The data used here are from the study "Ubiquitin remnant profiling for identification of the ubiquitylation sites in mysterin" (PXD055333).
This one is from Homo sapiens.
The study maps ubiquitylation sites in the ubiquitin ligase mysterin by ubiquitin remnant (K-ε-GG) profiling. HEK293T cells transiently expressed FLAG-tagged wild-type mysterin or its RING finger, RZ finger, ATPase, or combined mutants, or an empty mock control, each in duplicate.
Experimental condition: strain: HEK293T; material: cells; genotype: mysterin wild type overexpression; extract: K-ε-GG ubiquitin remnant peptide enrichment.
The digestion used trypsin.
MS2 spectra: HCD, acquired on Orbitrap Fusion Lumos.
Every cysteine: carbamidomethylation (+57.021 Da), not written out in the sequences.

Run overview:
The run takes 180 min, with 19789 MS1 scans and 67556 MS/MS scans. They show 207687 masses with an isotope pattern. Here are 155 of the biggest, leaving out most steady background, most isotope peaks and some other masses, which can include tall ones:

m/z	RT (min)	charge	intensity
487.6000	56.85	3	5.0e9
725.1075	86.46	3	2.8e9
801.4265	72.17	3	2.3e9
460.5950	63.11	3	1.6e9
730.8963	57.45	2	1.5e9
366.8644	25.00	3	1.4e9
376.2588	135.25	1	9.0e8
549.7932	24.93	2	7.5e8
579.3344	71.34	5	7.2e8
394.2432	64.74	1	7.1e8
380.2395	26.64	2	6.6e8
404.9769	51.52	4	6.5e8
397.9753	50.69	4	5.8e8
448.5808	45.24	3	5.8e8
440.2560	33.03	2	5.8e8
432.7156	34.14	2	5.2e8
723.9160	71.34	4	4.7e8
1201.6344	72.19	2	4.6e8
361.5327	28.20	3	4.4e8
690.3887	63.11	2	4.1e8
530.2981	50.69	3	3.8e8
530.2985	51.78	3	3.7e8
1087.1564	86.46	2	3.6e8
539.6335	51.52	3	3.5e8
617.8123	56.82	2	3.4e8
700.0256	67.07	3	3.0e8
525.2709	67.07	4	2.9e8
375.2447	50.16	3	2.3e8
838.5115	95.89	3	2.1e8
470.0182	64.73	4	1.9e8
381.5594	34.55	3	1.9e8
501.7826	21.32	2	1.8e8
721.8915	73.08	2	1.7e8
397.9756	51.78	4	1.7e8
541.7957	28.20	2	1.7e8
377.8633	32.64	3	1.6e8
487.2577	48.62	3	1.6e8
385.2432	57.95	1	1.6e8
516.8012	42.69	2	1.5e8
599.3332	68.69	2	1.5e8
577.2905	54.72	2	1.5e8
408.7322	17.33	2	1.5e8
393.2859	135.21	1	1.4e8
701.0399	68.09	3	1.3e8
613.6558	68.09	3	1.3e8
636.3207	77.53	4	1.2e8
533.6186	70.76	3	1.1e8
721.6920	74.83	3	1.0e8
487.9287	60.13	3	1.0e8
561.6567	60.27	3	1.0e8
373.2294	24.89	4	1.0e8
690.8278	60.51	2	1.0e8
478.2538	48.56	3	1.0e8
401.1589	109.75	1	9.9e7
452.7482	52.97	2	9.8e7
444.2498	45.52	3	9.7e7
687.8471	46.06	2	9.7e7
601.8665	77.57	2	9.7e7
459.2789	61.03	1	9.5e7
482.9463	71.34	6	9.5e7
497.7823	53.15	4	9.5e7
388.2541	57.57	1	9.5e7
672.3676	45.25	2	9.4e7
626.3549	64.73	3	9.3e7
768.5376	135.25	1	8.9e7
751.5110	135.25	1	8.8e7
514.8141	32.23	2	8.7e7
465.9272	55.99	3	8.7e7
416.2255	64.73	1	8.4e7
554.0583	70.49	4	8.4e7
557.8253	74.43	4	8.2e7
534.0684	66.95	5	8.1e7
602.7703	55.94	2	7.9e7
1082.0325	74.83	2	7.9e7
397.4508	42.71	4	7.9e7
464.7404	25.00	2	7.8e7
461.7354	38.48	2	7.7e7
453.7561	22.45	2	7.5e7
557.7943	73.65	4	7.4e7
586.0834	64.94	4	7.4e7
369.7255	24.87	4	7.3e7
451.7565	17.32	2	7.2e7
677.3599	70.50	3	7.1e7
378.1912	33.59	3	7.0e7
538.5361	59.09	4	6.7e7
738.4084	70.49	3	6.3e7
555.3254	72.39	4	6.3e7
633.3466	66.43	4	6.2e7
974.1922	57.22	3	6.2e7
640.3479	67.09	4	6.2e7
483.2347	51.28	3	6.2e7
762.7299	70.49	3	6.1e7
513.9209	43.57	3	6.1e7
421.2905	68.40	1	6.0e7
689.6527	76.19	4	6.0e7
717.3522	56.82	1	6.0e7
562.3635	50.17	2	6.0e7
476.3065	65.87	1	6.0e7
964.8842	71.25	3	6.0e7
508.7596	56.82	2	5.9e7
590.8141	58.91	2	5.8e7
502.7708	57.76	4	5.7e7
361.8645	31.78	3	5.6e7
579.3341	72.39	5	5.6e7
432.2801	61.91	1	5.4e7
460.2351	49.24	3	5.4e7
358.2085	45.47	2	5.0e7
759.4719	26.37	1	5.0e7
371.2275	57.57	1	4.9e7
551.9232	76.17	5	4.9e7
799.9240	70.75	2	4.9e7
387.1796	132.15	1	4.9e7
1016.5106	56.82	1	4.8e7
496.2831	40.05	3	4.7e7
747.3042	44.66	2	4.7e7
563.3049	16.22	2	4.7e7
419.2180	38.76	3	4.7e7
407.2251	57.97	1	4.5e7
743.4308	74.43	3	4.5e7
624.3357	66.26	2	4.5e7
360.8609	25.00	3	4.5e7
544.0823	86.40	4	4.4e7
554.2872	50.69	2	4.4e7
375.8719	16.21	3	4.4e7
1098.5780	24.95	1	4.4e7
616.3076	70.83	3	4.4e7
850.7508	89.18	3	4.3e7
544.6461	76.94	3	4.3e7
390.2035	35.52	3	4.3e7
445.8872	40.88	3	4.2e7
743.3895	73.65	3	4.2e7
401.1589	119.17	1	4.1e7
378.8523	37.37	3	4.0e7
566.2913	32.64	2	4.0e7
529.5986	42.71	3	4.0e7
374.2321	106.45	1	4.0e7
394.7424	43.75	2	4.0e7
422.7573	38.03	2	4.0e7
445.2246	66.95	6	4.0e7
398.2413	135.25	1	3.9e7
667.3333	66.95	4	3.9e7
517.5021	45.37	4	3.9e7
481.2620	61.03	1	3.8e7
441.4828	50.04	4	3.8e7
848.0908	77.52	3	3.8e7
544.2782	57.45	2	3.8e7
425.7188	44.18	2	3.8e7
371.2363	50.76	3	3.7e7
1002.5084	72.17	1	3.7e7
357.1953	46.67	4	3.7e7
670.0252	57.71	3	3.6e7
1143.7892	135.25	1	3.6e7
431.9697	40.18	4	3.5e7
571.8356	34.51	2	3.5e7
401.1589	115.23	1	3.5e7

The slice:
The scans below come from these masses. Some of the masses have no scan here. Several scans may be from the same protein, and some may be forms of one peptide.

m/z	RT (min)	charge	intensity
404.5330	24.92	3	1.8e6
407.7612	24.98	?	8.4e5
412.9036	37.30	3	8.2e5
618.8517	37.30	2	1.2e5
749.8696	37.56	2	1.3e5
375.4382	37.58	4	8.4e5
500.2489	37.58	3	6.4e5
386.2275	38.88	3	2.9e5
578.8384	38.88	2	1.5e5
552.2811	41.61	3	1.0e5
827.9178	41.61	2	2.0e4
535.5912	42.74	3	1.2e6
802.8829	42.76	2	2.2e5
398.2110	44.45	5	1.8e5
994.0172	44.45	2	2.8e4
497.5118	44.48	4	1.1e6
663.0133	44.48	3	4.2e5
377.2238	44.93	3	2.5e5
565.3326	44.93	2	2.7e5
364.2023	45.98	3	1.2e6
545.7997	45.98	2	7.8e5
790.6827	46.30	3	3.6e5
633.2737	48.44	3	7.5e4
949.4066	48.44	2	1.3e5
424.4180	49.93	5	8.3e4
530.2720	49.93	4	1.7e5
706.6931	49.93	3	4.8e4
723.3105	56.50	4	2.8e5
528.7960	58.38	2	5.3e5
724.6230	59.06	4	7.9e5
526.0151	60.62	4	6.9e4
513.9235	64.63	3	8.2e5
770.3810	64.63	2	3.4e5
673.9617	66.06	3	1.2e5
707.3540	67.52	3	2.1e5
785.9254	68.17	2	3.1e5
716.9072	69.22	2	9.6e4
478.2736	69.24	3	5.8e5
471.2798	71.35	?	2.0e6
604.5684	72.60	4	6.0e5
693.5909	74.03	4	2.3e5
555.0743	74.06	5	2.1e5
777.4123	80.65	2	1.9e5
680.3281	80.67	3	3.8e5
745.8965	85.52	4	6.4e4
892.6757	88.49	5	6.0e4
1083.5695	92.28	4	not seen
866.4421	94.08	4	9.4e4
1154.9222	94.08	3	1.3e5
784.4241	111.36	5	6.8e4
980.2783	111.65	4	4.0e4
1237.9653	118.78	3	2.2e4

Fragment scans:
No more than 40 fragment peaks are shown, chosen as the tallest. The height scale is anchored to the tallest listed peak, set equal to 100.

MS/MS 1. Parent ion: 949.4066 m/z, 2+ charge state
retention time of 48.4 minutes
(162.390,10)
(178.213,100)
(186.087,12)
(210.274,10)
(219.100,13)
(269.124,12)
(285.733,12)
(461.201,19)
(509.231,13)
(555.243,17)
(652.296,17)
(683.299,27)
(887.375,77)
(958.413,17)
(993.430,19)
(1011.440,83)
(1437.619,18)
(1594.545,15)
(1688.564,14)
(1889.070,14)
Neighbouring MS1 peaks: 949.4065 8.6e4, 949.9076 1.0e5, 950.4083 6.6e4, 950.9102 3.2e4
Peptide matches: {"AADPPAENSSAPEAEQGGAE": "90%"}
Labelled peaks:
1011.440 → b11
887.375 → y9
461.201 → y5
993.430 → b11-H2O
1437.619 → b15
652.296 → b7
958.413 → y10
555.243 → PEAEQ internal
219.100 → y2
186.087 → QG internal

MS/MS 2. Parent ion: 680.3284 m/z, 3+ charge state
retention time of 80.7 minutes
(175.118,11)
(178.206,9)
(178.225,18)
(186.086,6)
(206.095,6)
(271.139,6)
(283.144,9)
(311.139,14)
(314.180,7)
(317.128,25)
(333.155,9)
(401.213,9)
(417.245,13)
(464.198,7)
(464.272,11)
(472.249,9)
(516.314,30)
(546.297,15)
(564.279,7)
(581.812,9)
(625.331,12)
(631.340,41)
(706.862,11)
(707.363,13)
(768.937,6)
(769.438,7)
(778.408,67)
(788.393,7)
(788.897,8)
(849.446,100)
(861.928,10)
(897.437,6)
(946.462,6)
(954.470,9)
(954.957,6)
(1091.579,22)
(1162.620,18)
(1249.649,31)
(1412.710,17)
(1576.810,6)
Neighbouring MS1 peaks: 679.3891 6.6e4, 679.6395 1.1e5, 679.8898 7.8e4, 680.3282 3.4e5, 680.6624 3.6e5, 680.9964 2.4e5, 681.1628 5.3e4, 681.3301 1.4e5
Peptide matches: {"MGQFYYSAK[GG]AFDVLER": "99%"}
Labelled peaks:
849.446 → y7
778.408 → y6
631.340 → y5
1249.649 → y10
516.314 → y4
317.128 → b3
1091.579 → y8
1162.620 → y9
1412.710 → y11
546.297 → y8(2+)
311.139 → FY internal
417.245 → y3
707.363 → y11(2+) isotope
625.331 → y10(2+)
175.118 → y1
706.862 → y11(2+)
861.928 → y13(2+)
472.249 → SAK[GG]A internal
401.213 → SAK[GG] internal
283.144 → FY-CO internal
954.470 → y15(2+)
333.155 → GQF internal
581.812 → y9(2+)
788.897 → y12(2+) isotope
564.279 → YSAK[GG] internal
314.180 → AK[GG] internal
464.198 → b4
788.393 → y12(2+)
186.086 → GQ internal

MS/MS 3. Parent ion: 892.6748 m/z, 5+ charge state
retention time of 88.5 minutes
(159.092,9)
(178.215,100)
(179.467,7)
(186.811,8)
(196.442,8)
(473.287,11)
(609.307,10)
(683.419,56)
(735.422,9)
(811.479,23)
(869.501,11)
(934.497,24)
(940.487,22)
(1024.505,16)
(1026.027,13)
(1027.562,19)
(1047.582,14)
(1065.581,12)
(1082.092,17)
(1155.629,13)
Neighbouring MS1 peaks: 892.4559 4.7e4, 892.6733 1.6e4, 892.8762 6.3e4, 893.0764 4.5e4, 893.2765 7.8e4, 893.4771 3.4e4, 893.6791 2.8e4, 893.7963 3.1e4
Peptide matches: {"KINELTGIK[GG]ESDTGLAPPALWDLAADKQTLQSEQPLQVAR": "40%", "K[GG]INELTGIKESDTGLAPPALWDLAADKQTLQSEQPLQVAR": "10%", "KINELTGIKESDTGLAPPALWDLAADK[GG]QTLQSEQPLQVAR": "10%"}
The fragments leave the site open.
Labelled peaks for the leading candidate:
683.419 → y6
811.479 → y7
1027.562 → y9
1082.092 → b20(2+)
1155.629 → y10
869.501 → b8
473.287 → y4
159.092 → imm(W)

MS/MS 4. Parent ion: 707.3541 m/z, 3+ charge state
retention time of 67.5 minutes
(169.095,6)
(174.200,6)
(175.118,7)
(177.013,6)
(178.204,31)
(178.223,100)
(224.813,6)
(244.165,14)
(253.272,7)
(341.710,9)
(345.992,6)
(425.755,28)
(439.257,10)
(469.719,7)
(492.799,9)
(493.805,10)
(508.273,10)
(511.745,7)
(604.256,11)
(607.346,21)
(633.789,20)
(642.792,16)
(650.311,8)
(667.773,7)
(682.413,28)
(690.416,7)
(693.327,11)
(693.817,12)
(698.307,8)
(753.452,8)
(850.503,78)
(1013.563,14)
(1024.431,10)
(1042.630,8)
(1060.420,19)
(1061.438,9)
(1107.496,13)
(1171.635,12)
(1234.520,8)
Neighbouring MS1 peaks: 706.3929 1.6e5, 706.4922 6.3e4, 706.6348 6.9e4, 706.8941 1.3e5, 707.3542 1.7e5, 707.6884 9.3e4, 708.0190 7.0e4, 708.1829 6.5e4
Peptide matches: {"SNCK[GG]PSTFAYPAPLEVPK": "90%"}
Labelled peaks:
850.503 → y8
425.755 → y8(2+)
682.413 → y6
607.346 → PAPLEV internal
1013.563 → y9
244.165 → y2
1107.496 → b9
604.256 → b4
439.257 → PLEV internal
508.273 → PAPLE internal
341.710 → y6(2+)
753.452 → y7

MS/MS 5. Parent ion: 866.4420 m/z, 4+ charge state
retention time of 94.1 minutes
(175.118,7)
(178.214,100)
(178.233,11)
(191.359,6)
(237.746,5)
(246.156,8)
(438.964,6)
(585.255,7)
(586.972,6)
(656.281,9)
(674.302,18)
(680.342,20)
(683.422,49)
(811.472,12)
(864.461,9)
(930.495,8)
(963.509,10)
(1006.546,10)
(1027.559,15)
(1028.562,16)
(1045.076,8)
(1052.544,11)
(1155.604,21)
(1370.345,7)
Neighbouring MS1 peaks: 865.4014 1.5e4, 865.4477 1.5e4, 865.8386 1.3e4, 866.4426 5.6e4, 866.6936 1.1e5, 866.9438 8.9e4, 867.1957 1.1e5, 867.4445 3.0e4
Peptide matches: {"ESDTGLAPPALWDLAADK[GG]QTLQSEQPLQVAR": "90%"}
Labelled peaks:
683.422 → y6
1155.604 → y10
680.342 → PPALWD internal
674.302 → b7
1028.562 → y9 isotope
1027.559 → y9
811.472 → y7
1052.544 → b11
963.509 → y16(2+)
656.281 → b7-H2O
930.495 → y24(3+)
246.156 → y2
175.118 → y1
585.255 → b6-H2O

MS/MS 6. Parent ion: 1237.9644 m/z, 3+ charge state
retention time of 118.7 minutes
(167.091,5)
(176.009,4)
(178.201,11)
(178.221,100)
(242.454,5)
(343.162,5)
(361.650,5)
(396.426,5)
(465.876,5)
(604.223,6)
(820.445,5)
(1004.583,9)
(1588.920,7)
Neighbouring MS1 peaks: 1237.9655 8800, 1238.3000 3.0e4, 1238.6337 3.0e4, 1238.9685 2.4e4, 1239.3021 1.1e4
Peptide matches: {"QDVYDLLK[GG]TNLYQDDAVTGEAAGLALGLVM[Oxidation]LGSK": "60%"}
Labelled peaks:
1004.583 → y10
604.223 → b5-NH3
820.445 → y8
343.162 → b3

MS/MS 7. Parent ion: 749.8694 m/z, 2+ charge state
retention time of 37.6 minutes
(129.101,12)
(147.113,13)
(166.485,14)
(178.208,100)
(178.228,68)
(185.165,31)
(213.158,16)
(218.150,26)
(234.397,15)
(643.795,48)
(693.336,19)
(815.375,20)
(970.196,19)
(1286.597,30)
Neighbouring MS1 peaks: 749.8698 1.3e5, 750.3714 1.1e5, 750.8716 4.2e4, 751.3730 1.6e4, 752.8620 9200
Peptide matches: {"VINDK[GG]HDDVMAK": "90%"}
Labelled peaks:
643.795 → y10(2+)
185.165 → a2
1286.597 → y10
218.150 → y2
815.375 → y7
213.158 → b2
147.113 → y1
129.101 → y1-H2O

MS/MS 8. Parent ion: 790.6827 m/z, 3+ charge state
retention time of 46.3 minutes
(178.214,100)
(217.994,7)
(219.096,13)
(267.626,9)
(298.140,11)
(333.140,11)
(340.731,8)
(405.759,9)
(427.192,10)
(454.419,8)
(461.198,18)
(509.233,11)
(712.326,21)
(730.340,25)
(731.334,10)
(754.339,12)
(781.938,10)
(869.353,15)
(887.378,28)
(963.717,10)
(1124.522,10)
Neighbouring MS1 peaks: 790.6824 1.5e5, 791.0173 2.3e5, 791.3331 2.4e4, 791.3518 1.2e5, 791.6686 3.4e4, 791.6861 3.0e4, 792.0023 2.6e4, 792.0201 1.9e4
Relative to scan 1, the neutral mass is about 472.23 Da heavier. Recurring here: that scan's y2, y5 and y9. Moved by the same mass: scan 1's b7 to 1124.522 (b10 here).
Peptide matches: {"ETK[GG]AADPPAENSSAPEAEQGGAE": "90%"}
Labelled peaks:
887.378 → y9
730.340 → b6
712.326 → b6-H2O
461.198 → y5
869.353 → y9-H2O
219.096 → y2
333.140 → y4
298.140 → PAE internal
509.233 → PPAEN internal
1124.522 → b10

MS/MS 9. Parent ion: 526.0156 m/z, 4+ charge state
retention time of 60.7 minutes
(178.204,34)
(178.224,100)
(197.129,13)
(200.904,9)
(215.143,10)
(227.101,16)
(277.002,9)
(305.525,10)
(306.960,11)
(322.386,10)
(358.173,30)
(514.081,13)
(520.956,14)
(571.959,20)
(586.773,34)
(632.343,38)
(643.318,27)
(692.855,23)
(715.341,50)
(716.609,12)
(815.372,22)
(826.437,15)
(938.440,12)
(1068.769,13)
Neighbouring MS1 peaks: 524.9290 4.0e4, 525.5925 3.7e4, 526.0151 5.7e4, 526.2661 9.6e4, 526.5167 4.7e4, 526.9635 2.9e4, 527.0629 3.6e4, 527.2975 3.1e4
Peptide matches: {"[Gln->pyro-Glu]-QLYSK[GG]VINDKHDDVMAK": "90%"}
Labelled peaks:
586.773 → y10(2+)
358.173 → NDK internal
643.318 → y11(2+)
692.855 → y12(2+)
815.372 → y7
571.959 → y14(3+)
197.129 → a2

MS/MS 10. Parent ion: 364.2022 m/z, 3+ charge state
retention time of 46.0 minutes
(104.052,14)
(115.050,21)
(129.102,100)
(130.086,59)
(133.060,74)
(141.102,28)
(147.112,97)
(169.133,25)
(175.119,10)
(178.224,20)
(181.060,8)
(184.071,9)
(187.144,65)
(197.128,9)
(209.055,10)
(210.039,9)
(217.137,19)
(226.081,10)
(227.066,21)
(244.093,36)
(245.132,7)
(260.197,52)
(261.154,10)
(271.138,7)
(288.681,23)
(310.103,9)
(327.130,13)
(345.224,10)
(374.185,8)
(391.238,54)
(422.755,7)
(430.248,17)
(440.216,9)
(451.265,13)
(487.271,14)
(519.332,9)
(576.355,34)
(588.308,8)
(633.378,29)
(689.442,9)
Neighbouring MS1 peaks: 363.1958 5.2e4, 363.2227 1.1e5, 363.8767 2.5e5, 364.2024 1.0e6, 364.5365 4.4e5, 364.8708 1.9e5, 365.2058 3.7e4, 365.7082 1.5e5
Peptide matches: {"DQTLK[GG]MIK": "99%"}
Labelled peaks:
129.102 → y1-H2O
147.112 → y1
130.086 → y1-NH3
391.238 → y3
260.197 → y2
244.093 → b2
633.378 → y4
227.066 → b2-NH3
487.271 → LK[GG]M internal
104.052 → imm(M)
327.130 → b3-H2O
226.081 → b2-H2O
440.216 → b4-H2O

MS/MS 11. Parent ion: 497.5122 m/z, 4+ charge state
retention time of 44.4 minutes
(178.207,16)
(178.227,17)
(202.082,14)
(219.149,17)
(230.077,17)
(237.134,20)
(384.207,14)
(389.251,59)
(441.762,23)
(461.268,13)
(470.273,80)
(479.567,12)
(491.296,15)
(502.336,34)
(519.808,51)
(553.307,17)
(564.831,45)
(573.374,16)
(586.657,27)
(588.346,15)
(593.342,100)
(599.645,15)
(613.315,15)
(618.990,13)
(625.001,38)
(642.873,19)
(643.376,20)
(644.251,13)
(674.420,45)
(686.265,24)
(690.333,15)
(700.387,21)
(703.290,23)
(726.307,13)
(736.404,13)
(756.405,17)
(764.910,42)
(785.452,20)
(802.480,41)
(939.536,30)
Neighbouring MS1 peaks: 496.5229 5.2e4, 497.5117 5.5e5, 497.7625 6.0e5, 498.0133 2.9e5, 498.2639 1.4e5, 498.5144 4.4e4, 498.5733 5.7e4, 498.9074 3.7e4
Peptide matches: {"NDTKEDVFVHQTAIK[GG]K": "90%", "NDTKEDVFVHQTAIKK[GG]": "5%"}
The fragments leave the site open.
Labelled peaks for the leading candidate:
593.342 → y9(2+)
470.273 → y7(2+)
389.251 → y2
519.808 → y8(2+)
674.420 → y5
764.910 → y12(2+)
802.480 → y6
625.001 → y15(3+)
502.336 → y3
939.536 → y7
586.657 → y14(3+)
686.265 → b6-NH3
703.290 → b6
700.387 → y11(2+)
237.134 → VH internal
643.376 → y10(2+) isotope
785.452 → y6-NH3
642.873 → y10(2+)
756.405 → y12-NH3(2+)
230.077 → b2
573.374 → y4
202.082 → a2
461.268 → y7-H2O(2+)

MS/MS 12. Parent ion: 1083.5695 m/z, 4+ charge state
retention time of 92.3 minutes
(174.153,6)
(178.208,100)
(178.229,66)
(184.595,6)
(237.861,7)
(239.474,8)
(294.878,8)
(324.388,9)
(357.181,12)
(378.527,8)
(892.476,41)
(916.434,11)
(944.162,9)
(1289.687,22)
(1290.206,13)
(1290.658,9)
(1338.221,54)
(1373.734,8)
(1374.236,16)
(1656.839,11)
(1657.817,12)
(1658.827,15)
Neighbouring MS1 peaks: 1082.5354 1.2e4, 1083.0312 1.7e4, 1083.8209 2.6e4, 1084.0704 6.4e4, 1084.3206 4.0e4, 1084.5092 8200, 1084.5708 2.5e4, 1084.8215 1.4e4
Peptide matches: {"INELTGIK[GG]ESDTGLAPPALWDLAADKQTLQSEQPLQVAR": "60%"}
Labelled peaks:
1338.221 → y24(2+)
892.476 → y24(3+)
1289.687 → y23(2+)
1374.236 → y25(2+) isotope
357.181 → b3
1656.839 → b15
1373.734 → y25(2+)

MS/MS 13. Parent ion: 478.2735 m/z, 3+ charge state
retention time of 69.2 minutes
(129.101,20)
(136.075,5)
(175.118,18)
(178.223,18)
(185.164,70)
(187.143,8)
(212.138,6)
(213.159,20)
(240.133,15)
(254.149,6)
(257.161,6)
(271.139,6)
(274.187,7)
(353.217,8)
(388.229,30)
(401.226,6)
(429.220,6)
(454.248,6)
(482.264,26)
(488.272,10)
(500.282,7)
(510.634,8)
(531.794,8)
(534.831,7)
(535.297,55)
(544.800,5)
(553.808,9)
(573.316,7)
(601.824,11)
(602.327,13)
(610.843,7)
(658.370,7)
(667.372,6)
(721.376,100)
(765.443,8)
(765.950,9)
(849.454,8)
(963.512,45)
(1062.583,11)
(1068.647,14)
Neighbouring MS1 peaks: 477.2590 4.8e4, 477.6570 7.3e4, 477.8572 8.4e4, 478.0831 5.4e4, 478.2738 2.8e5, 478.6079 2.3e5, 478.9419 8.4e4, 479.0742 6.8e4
Peptide matches: {"VLGTVK[GG]WFNVR": "99%"}
Labelled peaks:
721.376 → y5
185.164 → a2
535.297 → y4
963.512 → y6
388.229 → y3
482.264 → y6(2+)
213.159 → b2
175.118 → y1
602.327 → y9-H2O(2+) isotope
1062.583 → y7
601.824 → y9-H2O(2+)
531.794 → y7(2+)
353.217 → b4-H2O
274.187 → y2
573.316 → y8-H2O(2+)
500.282 → GTVK[GG] internal
658.370 → y10-H2O(2+)
257.161 → y2-NH3
429.220 → K[GG]W internal
667.372 → y10(2+)
401.226 → K[GG]W-CO internal

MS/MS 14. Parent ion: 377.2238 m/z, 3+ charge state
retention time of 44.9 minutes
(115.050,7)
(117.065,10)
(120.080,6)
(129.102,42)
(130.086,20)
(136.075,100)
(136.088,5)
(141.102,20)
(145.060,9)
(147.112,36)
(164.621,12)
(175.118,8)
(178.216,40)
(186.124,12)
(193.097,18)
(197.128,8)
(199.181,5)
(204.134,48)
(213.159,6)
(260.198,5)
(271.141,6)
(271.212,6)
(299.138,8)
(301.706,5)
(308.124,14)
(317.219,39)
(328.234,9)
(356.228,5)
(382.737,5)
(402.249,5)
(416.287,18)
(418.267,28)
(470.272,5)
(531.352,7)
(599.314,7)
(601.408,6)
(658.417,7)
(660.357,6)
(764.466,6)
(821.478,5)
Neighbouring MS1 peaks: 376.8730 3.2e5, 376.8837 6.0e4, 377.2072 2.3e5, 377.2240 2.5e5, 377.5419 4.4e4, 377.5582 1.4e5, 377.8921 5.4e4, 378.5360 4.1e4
Peptide matches: {"K[GG]INELTGIK": "99%"}
Labelled peaks:
129.102 → y1-H2O
317.219 → y3
147.112 → y1
418.267 → y4
130.086 → y1-NH3
328.234 → a2
531.352 → y5
599.314 → b4
260.198 → y2
356.228 → b2
470.272 → b3

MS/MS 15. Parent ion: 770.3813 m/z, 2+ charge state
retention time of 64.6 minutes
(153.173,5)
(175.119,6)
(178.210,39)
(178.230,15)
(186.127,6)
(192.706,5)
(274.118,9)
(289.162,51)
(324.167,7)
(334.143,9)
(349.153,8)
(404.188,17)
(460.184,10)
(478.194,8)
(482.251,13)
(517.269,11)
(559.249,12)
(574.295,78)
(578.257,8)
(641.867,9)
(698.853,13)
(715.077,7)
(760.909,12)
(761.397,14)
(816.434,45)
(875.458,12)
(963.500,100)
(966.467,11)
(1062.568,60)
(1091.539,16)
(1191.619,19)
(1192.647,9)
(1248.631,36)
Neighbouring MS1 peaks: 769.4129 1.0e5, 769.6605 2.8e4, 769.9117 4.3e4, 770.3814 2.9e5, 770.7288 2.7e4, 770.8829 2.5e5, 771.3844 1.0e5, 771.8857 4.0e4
Peptide matches: {"GSFGEVFK[GG]GIDNR": "99%"}
Labelled peaks:
963.500 → y7
574.295 → y5
1062.568 → y8
289.162 → y2
816.434 → y6
1248.631 → y10
1191.619 → y9
404.188 → y3
482.251 → y7(2+)
559.249 → b6-H2O
966.467 → b8
517.269 → y4
460.184 → b5-H2O
274.118 → b3-H2O
349.153 → b4
478.194 → b5
175.119 → y1

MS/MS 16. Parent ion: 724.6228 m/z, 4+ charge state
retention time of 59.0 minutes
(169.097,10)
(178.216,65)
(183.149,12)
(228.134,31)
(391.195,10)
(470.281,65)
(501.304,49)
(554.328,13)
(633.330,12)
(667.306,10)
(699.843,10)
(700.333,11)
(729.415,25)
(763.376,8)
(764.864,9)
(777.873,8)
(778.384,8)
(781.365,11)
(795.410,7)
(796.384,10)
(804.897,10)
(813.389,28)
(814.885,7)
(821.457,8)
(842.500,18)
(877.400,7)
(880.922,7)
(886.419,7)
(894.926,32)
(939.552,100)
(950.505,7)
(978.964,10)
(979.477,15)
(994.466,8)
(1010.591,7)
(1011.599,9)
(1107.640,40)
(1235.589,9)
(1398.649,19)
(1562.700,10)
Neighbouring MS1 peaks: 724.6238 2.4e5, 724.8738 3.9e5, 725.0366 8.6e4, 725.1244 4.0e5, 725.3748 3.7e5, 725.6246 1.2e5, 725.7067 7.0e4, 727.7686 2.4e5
Peptide matches: {"VQYK[GG]SNCKPSTFAYPAPLEVPKEK": "70%", "VQYKSNCK[GG]PSTFAYPAPLEVPKEK": "15%"}
The fragments leave the site open.
Labelled peaks for the leading candidate:
939.552 → y8
470.281 → y8(2+)
501.304 → y4
1107.640 → y10
894.926 → b14(2+)
228.134 → b2
813.389 → b13(2+)
729.415 → y6
842.500 → y7
554.328 → y10(2+)
633.330 → b4
667.306 → PSTFAY internal
391.195 → b3
978.964 → b16(2+)
169.097 → PA internal
777.873 → b12(2+)
886.419 → b14-NH3(2+)
1010.591 → y9

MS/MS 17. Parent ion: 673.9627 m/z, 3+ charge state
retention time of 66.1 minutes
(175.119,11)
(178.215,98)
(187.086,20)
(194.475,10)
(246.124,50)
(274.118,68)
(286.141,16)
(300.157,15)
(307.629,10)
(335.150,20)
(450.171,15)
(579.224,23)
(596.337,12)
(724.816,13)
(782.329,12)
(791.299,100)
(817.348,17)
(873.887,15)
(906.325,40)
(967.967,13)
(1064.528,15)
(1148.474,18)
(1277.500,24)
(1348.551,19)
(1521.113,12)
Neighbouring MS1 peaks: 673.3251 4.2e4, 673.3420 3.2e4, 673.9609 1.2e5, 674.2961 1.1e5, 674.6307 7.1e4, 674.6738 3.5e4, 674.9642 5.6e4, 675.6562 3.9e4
Peptide matches: {"SWLADVAEK[GG]DPDEDCR": "99%"}
Labelled peaks:
791.299 → y6
274.118 → b2
246.124 → a2
906.325 → y7
1277.500 → y9
579.224 → y4
335.150 → y2
1348.551 → y10
1148.474 → y8
817.348 → y13(2+)
286.141 → ADV internal
450.171 → y3
300.157 → LAD internal
873.887 → y14(2+)
175.119 → y1

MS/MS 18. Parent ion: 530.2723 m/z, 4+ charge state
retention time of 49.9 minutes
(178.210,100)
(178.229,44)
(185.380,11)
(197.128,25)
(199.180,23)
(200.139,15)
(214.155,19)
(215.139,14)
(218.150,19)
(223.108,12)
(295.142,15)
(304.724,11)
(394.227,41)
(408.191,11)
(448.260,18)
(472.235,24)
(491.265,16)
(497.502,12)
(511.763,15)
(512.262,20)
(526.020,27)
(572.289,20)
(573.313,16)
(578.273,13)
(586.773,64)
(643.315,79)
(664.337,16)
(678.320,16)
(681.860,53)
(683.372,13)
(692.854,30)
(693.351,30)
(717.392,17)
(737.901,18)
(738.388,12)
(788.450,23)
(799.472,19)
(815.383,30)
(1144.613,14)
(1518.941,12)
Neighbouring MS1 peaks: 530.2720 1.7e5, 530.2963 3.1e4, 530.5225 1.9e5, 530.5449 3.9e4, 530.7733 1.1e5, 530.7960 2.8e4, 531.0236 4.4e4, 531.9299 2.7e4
Against scan 9, the neutral mass is about 17.03 Da heavier. Shared peaks include scan 9's y7, y10(2+), y11(2+) and y12(2+).
Peptide matches: {"QLYSK[GG]VINDKHDDVMAK": "99%"}
Labelled peaks:
643.315 → y11(2+)
586.773 → y10(2+)
693.351 → y12(2+) isotope
692.854 → y12(2+)
815.383 → y7
526.020 → prec-NH3(4+)
472.235 → y8(2+)
214.155 → a2
218.150 → y2
448.260 → y4
678.320 → y6
200.139 → y2-H2O
408.191 → y7(2+)

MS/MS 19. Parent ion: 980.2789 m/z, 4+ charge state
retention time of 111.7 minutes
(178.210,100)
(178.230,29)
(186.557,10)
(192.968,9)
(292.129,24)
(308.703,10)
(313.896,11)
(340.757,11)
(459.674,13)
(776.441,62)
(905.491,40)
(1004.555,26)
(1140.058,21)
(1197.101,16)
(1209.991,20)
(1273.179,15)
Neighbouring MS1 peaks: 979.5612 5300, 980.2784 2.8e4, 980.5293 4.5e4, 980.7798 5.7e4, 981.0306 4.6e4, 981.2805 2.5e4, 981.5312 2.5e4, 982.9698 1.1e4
Peptide matches: {"YQPFK[GG]PLSIGGIIILKDTSEDIEELVEPVAAHGPK": "35%", "YQPFKPLSIGGIIILK[GG]DTSEDIEELVEPVAAHGPK": "20%"}
The fragments leave the site open.
Labelled peaks for the leading candidate:
776.441 → y8
905.491 → y9
1004.555 → y10
292.129 → b2

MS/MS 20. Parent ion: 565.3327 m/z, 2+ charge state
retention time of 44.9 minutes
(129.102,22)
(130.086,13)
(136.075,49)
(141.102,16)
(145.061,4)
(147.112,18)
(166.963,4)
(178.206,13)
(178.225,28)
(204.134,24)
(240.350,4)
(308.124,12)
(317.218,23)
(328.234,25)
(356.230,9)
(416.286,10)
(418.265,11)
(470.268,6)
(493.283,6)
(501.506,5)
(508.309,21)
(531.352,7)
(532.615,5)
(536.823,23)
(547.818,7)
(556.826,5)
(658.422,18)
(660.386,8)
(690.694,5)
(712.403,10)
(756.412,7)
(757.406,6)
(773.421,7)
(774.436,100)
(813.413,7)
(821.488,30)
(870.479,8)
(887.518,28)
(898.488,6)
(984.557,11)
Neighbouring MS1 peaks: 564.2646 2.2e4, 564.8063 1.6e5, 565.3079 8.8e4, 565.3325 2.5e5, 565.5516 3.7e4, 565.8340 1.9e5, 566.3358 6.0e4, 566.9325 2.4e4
The same neutral mass as scan 14, at another charge and at about the same time. Shared peaks include scan 14's b2, b3, y1, y3, y4 and y5.
Peptide matches: {"K[GG]INELTGIK": "99%"}
Labelled peaks:
774.436 → y7
887.518 → y8
328.234 → a2
317.218 → y3
129.102 → y1-H2O
147.112 → y1
130.086 → y1-NH3
418.265 → y4
712.403 → b5
356.230 → b2
660.386 → y6
870.479 → b7
531.352 → y5
756.412 → y7-H2O
470.268 → b3
757.406 → y7-NH3
556.826 → prec-NH3(2+)

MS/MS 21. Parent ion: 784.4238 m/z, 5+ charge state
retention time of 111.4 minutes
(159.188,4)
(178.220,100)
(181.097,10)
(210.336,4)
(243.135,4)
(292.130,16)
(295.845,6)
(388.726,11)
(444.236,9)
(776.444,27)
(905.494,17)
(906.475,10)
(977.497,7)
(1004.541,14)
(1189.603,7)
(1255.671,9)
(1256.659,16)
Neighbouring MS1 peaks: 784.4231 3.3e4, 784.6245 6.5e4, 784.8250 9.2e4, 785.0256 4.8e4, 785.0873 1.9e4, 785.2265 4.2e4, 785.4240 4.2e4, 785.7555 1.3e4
Peptide matches: {"YQPFK[GG]PLSIGGIIILKDTSEDIEELVEPVAAHGPK": "35%", "YQPFKPLSIGGIIILK[GG]DTSEDIEELVEPVAAHGPK": "25%"}
The fragments leave the site open.
Labelled peaks for the leading candidate:
776.444 → y8
905.494 → y9
292.130 → b2
388.726 → y8(2+)
444.236 → y9-H2O(2+)

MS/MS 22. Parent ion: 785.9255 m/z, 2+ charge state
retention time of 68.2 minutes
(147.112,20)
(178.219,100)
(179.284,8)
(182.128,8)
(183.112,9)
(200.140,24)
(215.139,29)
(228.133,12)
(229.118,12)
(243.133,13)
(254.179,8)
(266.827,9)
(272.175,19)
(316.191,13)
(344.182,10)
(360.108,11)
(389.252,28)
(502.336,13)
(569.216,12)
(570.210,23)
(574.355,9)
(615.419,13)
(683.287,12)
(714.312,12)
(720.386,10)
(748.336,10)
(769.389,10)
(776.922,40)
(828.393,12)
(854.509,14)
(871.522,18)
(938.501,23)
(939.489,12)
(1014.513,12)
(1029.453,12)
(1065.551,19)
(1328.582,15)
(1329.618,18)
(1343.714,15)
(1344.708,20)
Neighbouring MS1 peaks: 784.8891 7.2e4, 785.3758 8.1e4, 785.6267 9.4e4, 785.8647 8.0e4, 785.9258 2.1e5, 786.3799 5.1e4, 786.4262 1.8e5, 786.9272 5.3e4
Peptide matches: {"QVEDDIQQLLK[GG]K": "95%"}
Labelled peaks:
776.922 → prec-H2O(2+)
389.252 → y2
200.140 → a2
570.210 → b5-NH3
147.112 → y1
1344.708 → y10 isotope
871.522 → y6
1343.714 → y10
854.509 → y6-NH3
615.419 → y4
502.336 → y3
228.133 → b2
683.287 → b6-NH3
569.216 → b5-H2O

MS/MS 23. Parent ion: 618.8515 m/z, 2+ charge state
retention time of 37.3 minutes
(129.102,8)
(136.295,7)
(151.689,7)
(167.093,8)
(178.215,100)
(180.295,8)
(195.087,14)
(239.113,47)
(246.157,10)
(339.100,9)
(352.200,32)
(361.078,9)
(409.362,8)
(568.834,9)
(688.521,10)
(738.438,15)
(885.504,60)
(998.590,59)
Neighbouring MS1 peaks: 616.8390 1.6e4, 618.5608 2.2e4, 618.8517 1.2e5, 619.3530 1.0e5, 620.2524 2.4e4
Peptide matches: {"THIFK[GG]IHAR": "99%"}
Labelled peaks:
885.504 → y6
998.590 → y7
239.113 → b2
352.200 → b3
738.438 → y5
246.157 → y2

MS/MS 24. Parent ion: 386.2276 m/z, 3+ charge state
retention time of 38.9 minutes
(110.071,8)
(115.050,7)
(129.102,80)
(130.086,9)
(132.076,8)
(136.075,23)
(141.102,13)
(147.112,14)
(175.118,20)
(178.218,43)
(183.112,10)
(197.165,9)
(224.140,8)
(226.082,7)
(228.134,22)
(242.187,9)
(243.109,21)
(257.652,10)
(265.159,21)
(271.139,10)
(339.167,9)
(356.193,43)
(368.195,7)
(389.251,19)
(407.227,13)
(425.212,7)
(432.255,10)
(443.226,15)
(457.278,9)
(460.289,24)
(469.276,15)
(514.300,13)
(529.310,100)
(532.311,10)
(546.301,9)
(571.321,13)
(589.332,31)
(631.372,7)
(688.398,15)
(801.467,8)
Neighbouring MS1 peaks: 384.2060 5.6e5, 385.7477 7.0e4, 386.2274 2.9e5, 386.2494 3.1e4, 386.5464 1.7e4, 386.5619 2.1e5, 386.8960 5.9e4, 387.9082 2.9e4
Peptide matches: {"LNQLVEAK[GG]K": "99%"}
Labelled peaks:
129.102 → y1-H2O
356.193 → b3
589.332 → y4
460.289 → y3
228.134 → b2
389.251 → y2
443.226 → EAK[GG] internal
469.276 → b4
688.398 → y5
147.112 → y1
571.321 → y4-H2O
339.167 → b3-NH3
130.086 → y1-NH3
425.212 → EAK[GG]-H2O internal

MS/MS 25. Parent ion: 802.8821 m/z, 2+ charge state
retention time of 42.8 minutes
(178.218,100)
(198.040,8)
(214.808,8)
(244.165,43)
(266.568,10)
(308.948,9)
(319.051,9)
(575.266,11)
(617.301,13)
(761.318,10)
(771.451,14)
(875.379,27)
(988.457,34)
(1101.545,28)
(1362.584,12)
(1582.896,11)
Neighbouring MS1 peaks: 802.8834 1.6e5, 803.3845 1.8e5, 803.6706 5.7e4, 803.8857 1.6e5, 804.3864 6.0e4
Peptide matches: {"CTK[GG]IINADSEDPK": "99%"}
Labelled peaks:
244.165 → y2
988.457 → y9
1101.545 → y10
875.379 → y8
617.301 → b4
575.266 → y5
761.318 → y7

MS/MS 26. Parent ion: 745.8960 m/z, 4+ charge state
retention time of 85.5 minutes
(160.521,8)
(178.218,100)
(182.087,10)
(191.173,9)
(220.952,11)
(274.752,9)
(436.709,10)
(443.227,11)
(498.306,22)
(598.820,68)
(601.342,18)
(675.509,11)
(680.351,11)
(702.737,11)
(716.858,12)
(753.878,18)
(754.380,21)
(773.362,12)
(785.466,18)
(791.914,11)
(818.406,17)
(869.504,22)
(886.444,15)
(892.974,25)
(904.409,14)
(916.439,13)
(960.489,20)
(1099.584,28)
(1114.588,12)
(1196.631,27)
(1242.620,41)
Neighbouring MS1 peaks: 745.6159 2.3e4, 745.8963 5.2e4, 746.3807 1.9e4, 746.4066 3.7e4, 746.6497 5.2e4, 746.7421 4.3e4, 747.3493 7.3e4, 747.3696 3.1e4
Peptide matches: {"KINELTGIK[GG]ESDTGLAPPALWDLAADK": "45%", "K[GG]INELTGIKESDTGLAPPALWDLAADK": "15%"}
The fragments leave the site open.
Labelled peaks for the leading candidate:
598.820 → y11(2+)
1099.584 → y10
1196.631 → y11
892.974 → b16(2+)
869.504 → b8
818.406 → y7
791.914 → b14-H2O(2+)

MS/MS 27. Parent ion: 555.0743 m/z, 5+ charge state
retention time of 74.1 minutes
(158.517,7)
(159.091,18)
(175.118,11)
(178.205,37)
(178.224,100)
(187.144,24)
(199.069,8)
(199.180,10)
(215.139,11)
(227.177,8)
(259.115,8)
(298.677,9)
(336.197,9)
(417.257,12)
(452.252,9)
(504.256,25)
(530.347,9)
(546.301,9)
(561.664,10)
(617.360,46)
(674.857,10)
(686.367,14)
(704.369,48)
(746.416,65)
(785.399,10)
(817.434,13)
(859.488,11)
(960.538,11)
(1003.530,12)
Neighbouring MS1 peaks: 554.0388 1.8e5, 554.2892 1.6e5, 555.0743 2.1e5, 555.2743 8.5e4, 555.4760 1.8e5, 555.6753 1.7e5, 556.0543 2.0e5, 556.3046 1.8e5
Peptide matches: {"EAIHALSSSEDGGHIFCTLESLK[GG]R": "90%"}
Labelled peaks:
746.416 → y5
704.369 → b7-H2O
504.256 → b5-H2O
417.257 → y2
859.488 → y6
175.118 → y1
960.538 → y7
530.347 → y3

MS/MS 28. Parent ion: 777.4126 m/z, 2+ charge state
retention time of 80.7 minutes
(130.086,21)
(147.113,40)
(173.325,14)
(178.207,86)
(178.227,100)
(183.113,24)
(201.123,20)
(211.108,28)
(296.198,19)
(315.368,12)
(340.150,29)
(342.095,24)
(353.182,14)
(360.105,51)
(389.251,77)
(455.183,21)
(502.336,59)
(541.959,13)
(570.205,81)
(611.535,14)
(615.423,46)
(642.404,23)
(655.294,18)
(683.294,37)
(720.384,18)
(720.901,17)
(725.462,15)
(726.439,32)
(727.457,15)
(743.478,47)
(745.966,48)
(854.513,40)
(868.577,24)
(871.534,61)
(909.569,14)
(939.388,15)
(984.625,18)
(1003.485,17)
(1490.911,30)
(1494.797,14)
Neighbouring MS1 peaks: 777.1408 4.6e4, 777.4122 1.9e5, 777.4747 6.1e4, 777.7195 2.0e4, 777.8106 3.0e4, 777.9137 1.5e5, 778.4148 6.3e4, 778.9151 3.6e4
Against scan 22, this peptide measures about 17.03 Da lighter. Shared peaks include scan 22's y1, y2, y3, y4 and y6. Moved by the same mass: that scan's b2 to 211.108.
Peptide matches: {"[Gln->pyro-Glu]-QVEDDIQQLLK[GG]K": "99%"}
Labelled peaks:
570.205 → b5
389.251 → y2
871.534 → y6
502.336 → y3
360.105 → EDD internal
743.478 → y5
615.423 → y4
147.113 → y1
854.513 → y6-NH3
683.294 → b6
340.150 → b3
211.108 → b2
342.095 → EDD-H2O internal
183.113 → a2
455.183 → b4
130.086 → y1-NH3
984.625 → y7
655.294 → a6

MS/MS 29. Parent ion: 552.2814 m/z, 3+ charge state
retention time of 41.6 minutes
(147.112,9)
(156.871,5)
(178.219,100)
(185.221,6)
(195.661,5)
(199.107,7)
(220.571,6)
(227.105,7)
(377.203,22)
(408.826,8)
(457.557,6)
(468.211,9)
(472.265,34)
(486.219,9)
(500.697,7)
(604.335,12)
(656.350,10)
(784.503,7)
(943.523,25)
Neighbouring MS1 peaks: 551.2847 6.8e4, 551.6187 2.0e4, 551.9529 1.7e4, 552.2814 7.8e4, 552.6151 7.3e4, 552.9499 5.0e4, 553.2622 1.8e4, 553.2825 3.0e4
Peptide matches: {"TPEASPEPK[GG]DQTLK": "90%"}
Labelled peaks:
472.265 → y7(2+)
943.523 → y7
604.335 → y5
147.112 → y1
468.211 → b5-H2O
486.219 → b5
199.107 → b2

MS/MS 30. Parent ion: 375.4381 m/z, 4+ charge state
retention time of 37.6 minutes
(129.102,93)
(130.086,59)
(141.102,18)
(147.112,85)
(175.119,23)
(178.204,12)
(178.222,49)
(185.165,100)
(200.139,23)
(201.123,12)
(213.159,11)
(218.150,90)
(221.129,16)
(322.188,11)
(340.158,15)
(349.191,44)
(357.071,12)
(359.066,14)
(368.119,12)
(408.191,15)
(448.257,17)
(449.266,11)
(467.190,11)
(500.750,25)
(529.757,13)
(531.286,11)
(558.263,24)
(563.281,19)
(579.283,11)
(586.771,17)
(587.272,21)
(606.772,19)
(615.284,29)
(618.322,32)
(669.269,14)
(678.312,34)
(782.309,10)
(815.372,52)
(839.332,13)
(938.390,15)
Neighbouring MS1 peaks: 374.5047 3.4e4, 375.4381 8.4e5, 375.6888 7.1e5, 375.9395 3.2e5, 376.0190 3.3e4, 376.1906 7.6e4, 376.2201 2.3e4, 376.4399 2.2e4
Same neutral mass as scan 7, in a different charge state and at about the same time. Shared peaks include that scan's b2, y1, y2 and y7.
Peptide matches: {"VINDK[GG]HDDVMAK": "99%"}
Labelled peaks:
185.165 → a2
129.102 → y1-H2O
218.150 → y2
147.112 → y1
130.086 → y1-NH3
815.372 → y7
349.191 → y3
678.312 → y6
200.139 → y2-H2O
587.272 → y9(2+) isotope
563.281 → y5
448.257 → y4
586.771 → y9(2+)
408.191 → y7(2+)
201.123 → y2-NH3
368.119 → HDD internal
213.159 → b2
467.190 → HDDV internal

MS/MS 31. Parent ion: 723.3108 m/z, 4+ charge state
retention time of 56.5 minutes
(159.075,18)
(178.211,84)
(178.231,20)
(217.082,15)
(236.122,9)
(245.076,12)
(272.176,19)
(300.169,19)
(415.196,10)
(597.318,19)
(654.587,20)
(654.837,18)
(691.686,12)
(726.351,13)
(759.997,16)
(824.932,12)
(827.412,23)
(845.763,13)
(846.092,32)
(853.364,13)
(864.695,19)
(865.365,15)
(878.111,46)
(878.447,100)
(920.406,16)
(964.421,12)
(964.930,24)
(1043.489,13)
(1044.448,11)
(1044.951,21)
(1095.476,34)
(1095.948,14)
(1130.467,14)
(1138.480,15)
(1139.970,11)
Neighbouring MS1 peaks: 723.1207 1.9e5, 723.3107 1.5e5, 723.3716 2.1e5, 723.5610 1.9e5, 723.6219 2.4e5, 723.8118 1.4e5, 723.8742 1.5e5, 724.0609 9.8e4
Peptide matches: {"LWDEASTCAQK[GG]CCAFNDTREEGK": "55%", "LWDEASTCAQKCCAFNDTREEGK[GG]": "35%"}
The fragments leave the site open.
Labelled peaks for the leading candidate:
964.930 → y15(2+) isotope
1044.951 → y16(2+) isotope
300.169 → b2
272.176 → a2
920.406 → y14-NH3(2+)
1138.480 → y18(2+)
853.364 → b20(3+)
964.421 → y15(2+)
1044.448 → y16(2+)
415.196 → b3

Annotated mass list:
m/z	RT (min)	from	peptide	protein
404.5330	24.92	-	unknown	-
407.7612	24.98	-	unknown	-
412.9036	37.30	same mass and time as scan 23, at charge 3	THIFK[GG]IHAR	PSMC2
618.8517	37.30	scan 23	THIFK[GG]IHAR	PSMC2
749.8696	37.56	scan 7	VINDK[GG]HDDVMAK	PSMD1
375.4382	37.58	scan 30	VINDK[GG]HDDVMAK	PSMD1
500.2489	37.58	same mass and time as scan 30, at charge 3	VINDK[GG]HDDVMAK	PSMD1
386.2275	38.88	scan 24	LNQLVEAK[GG]K	CDC23
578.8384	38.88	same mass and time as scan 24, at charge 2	LNQLVEAK[GG]K	CDC23
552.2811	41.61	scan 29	TPEASPEPK[GG]DQTLK	PSMD1
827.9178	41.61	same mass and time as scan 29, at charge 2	TPEASPEPK[GG]DQTLK	PSMD1
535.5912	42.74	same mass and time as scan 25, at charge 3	CTK[GG]IINADSEDPK	PSMC2
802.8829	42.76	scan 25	CTK[GG]IINADSEDPK	PSMC2
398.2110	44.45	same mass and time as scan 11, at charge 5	NDTKEDVFVHQTAIK[GG]K (site uncertain)	YBX1 (or a close relative)
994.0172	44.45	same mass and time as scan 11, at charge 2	NDTKEDVFVHQTAIK[GG]K (site uncertain)	YBX1 (or a close relative)
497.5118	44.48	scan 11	NDTKEDVFVHQTAIK[GG]K (site uncertain)	YBX1 (or a close relative)
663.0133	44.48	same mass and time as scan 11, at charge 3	NDTKEDVFVHQTAIK[GG]K (site uncertain)	YBX1 (or a close relative)
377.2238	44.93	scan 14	K[GG]INELTGIK	PSMC2
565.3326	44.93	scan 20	K[GG]INELTGIK	PSMC2
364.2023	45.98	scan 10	DQTLK[GG]MIK	PSMD1
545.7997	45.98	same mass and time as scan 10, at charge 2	DQTLK[GG]MIK	PSMD1
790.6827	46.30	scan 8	ETK[GG]AADPPAENSSAPEAEQGGAE	YBX1
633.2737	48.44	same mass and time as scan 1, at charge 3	AADPPAENSSAPEAEQGGAE	YBX1
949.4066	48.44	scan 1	AADPPAENSSAPEAEQGGAE	YBX1
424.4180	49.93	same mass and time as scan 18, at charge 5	QLYSK[GG]VINDKHDDVMAK	PSMD1
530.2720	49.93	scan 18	QLYSK[GG]VINDKHDDVMAK	PSMD1
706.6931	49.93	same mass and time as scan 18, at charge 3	QLYSK[GG]VINDKHDDVMAK	PSMD1
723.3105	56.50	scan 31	LWDEASTCAQK[GG]CCAFNDTREEGK (site uncertain)	CDC23
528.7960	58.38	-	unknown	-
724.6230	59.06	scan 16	VQYK[GG]SNCKPSTFAYPAPLEVPKEK (site uncertain)	PSMD1
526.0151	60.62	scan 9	[Gln->pyro-Glu]-QLYSK[GG]VINDKHDDVMAK	PSMD1
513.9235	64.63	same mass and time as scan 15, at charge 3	GSFGEVFK[GG]GIDNR	STK26 (or a close relative)
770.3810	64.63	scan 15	GSFGEVFK[GG]GIDNR	STK26 (or a close relative)
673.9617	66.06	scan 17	SWLADVAEK[GG]DPDEDCR	TELO2
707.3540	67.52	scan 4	SNCK[GG]PSTFAYPAPLEVPK	PSMD1
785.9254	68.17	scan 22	QVEDDIQQLLK[GG]K	PSMC2
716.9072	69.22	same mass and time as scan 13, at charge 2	VLGTVK[GG]WFNVR	YBX1 (or a close relative)
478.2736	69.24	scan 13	VLGTVK[GG]WFNVR	YBX1 (or a close relative)
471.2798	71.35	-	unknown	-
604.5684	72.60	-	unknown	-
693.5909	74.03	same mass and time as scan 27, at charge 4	EAIHALSSSEDGGHIFCTLESLK[GG]R	TELO2
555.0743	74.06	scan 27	EAIHALSSSEDGGHIFCTLESLK[GG]R	TELO2
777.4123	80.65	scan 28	[Gln->pyro-Glu]-QVEDDIQQLLK[GG]K	PSMC2
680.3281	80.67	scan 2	MGQFYYSAK[GG]AFDVLER	IFT56
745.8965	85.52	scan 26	KINELTGIK[GG]ESDTGLAPPALWDLAADK (only a guess)	PSMC2, if the peptide is right
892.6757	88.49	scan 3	KINELTGIK[GG]ESDTGLAPPALWDLAADKQTLQSEQPLQVAR (only a guess)	PSMC2, if the peptide is right
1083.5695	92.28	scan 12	INELTGIK[GG]ESDTGLAPPALWDLAADKQTLQSEQPLQVAR (uncertain)	PSMC2, if the peptide is right
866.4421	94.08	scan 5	ESDTGLAPPALWDLAADK[GG]QTLQSEQPLQVAR	PSMC2
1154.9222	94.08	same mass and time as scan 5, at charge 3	ESDTGLAPPALWDLAADK[GG]QTLQSEQPLQVAR	PSMC2
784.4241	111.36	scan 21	YQPFK[GG]PLSIGGIIILKDTSEDIEELVEPVAAHGPK (only a guess)	PSMD1, if the peptide is right
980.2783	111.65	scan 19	YQPFK[GG]PLSIGGIIILKDTSEDIEELVEPVAAHGPK (only a guess)	PSMD1, if the peptide is right
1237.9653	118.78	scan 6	QDVYDLLK[GG]TNLYQDDAVTGEAAGLALGLVM[Oxidation]LGSK (uncertain)	PSMD1, if the peptide is right

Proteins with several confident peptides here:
- Scans 1, 8, 11 and 13: 4 peptides of Y-box-binding protein 1 (YBX1, P67809). These scans cover residues 59-69, 78-93 and 302-324 of its 324 residues. 2 of the peptides could also come from a close relative.
- Scans 4, 7, 9, 10, 16, 18, 29 and 30: 6 peptides of 26S proteasome non-ATPase regulatory subunit 1 (PSMD1, Q99460). These scans cover residues 311-327, 711-727 and 800-823 of its 953 residues. Scans 6, 19 and 21 may belong here too.
- Scans 5, 14, 20, 22, 23, 25 and 28: 5 peptides of 26S proteasome regulatory subunit 7 (PSMC2, P35998). These scans cover residues 47-110 and 352-360 of its 433 residues. Scans 3, 12 and 26 may belong here too.
- Scans 17 and 27: 2 peptides of Telomere length regulation protein TEL2 homolog (TELO2, Q9Y4R8). These scans cover residues 14-37 and 799-814 of its 837 residues.
- Scans 24 and 31: 2 peptides of Cell division cycle protein 23 homolog (CDC23, Q9UJX2). These scans cover residues 446-454 and 525-547 of its 597 residues.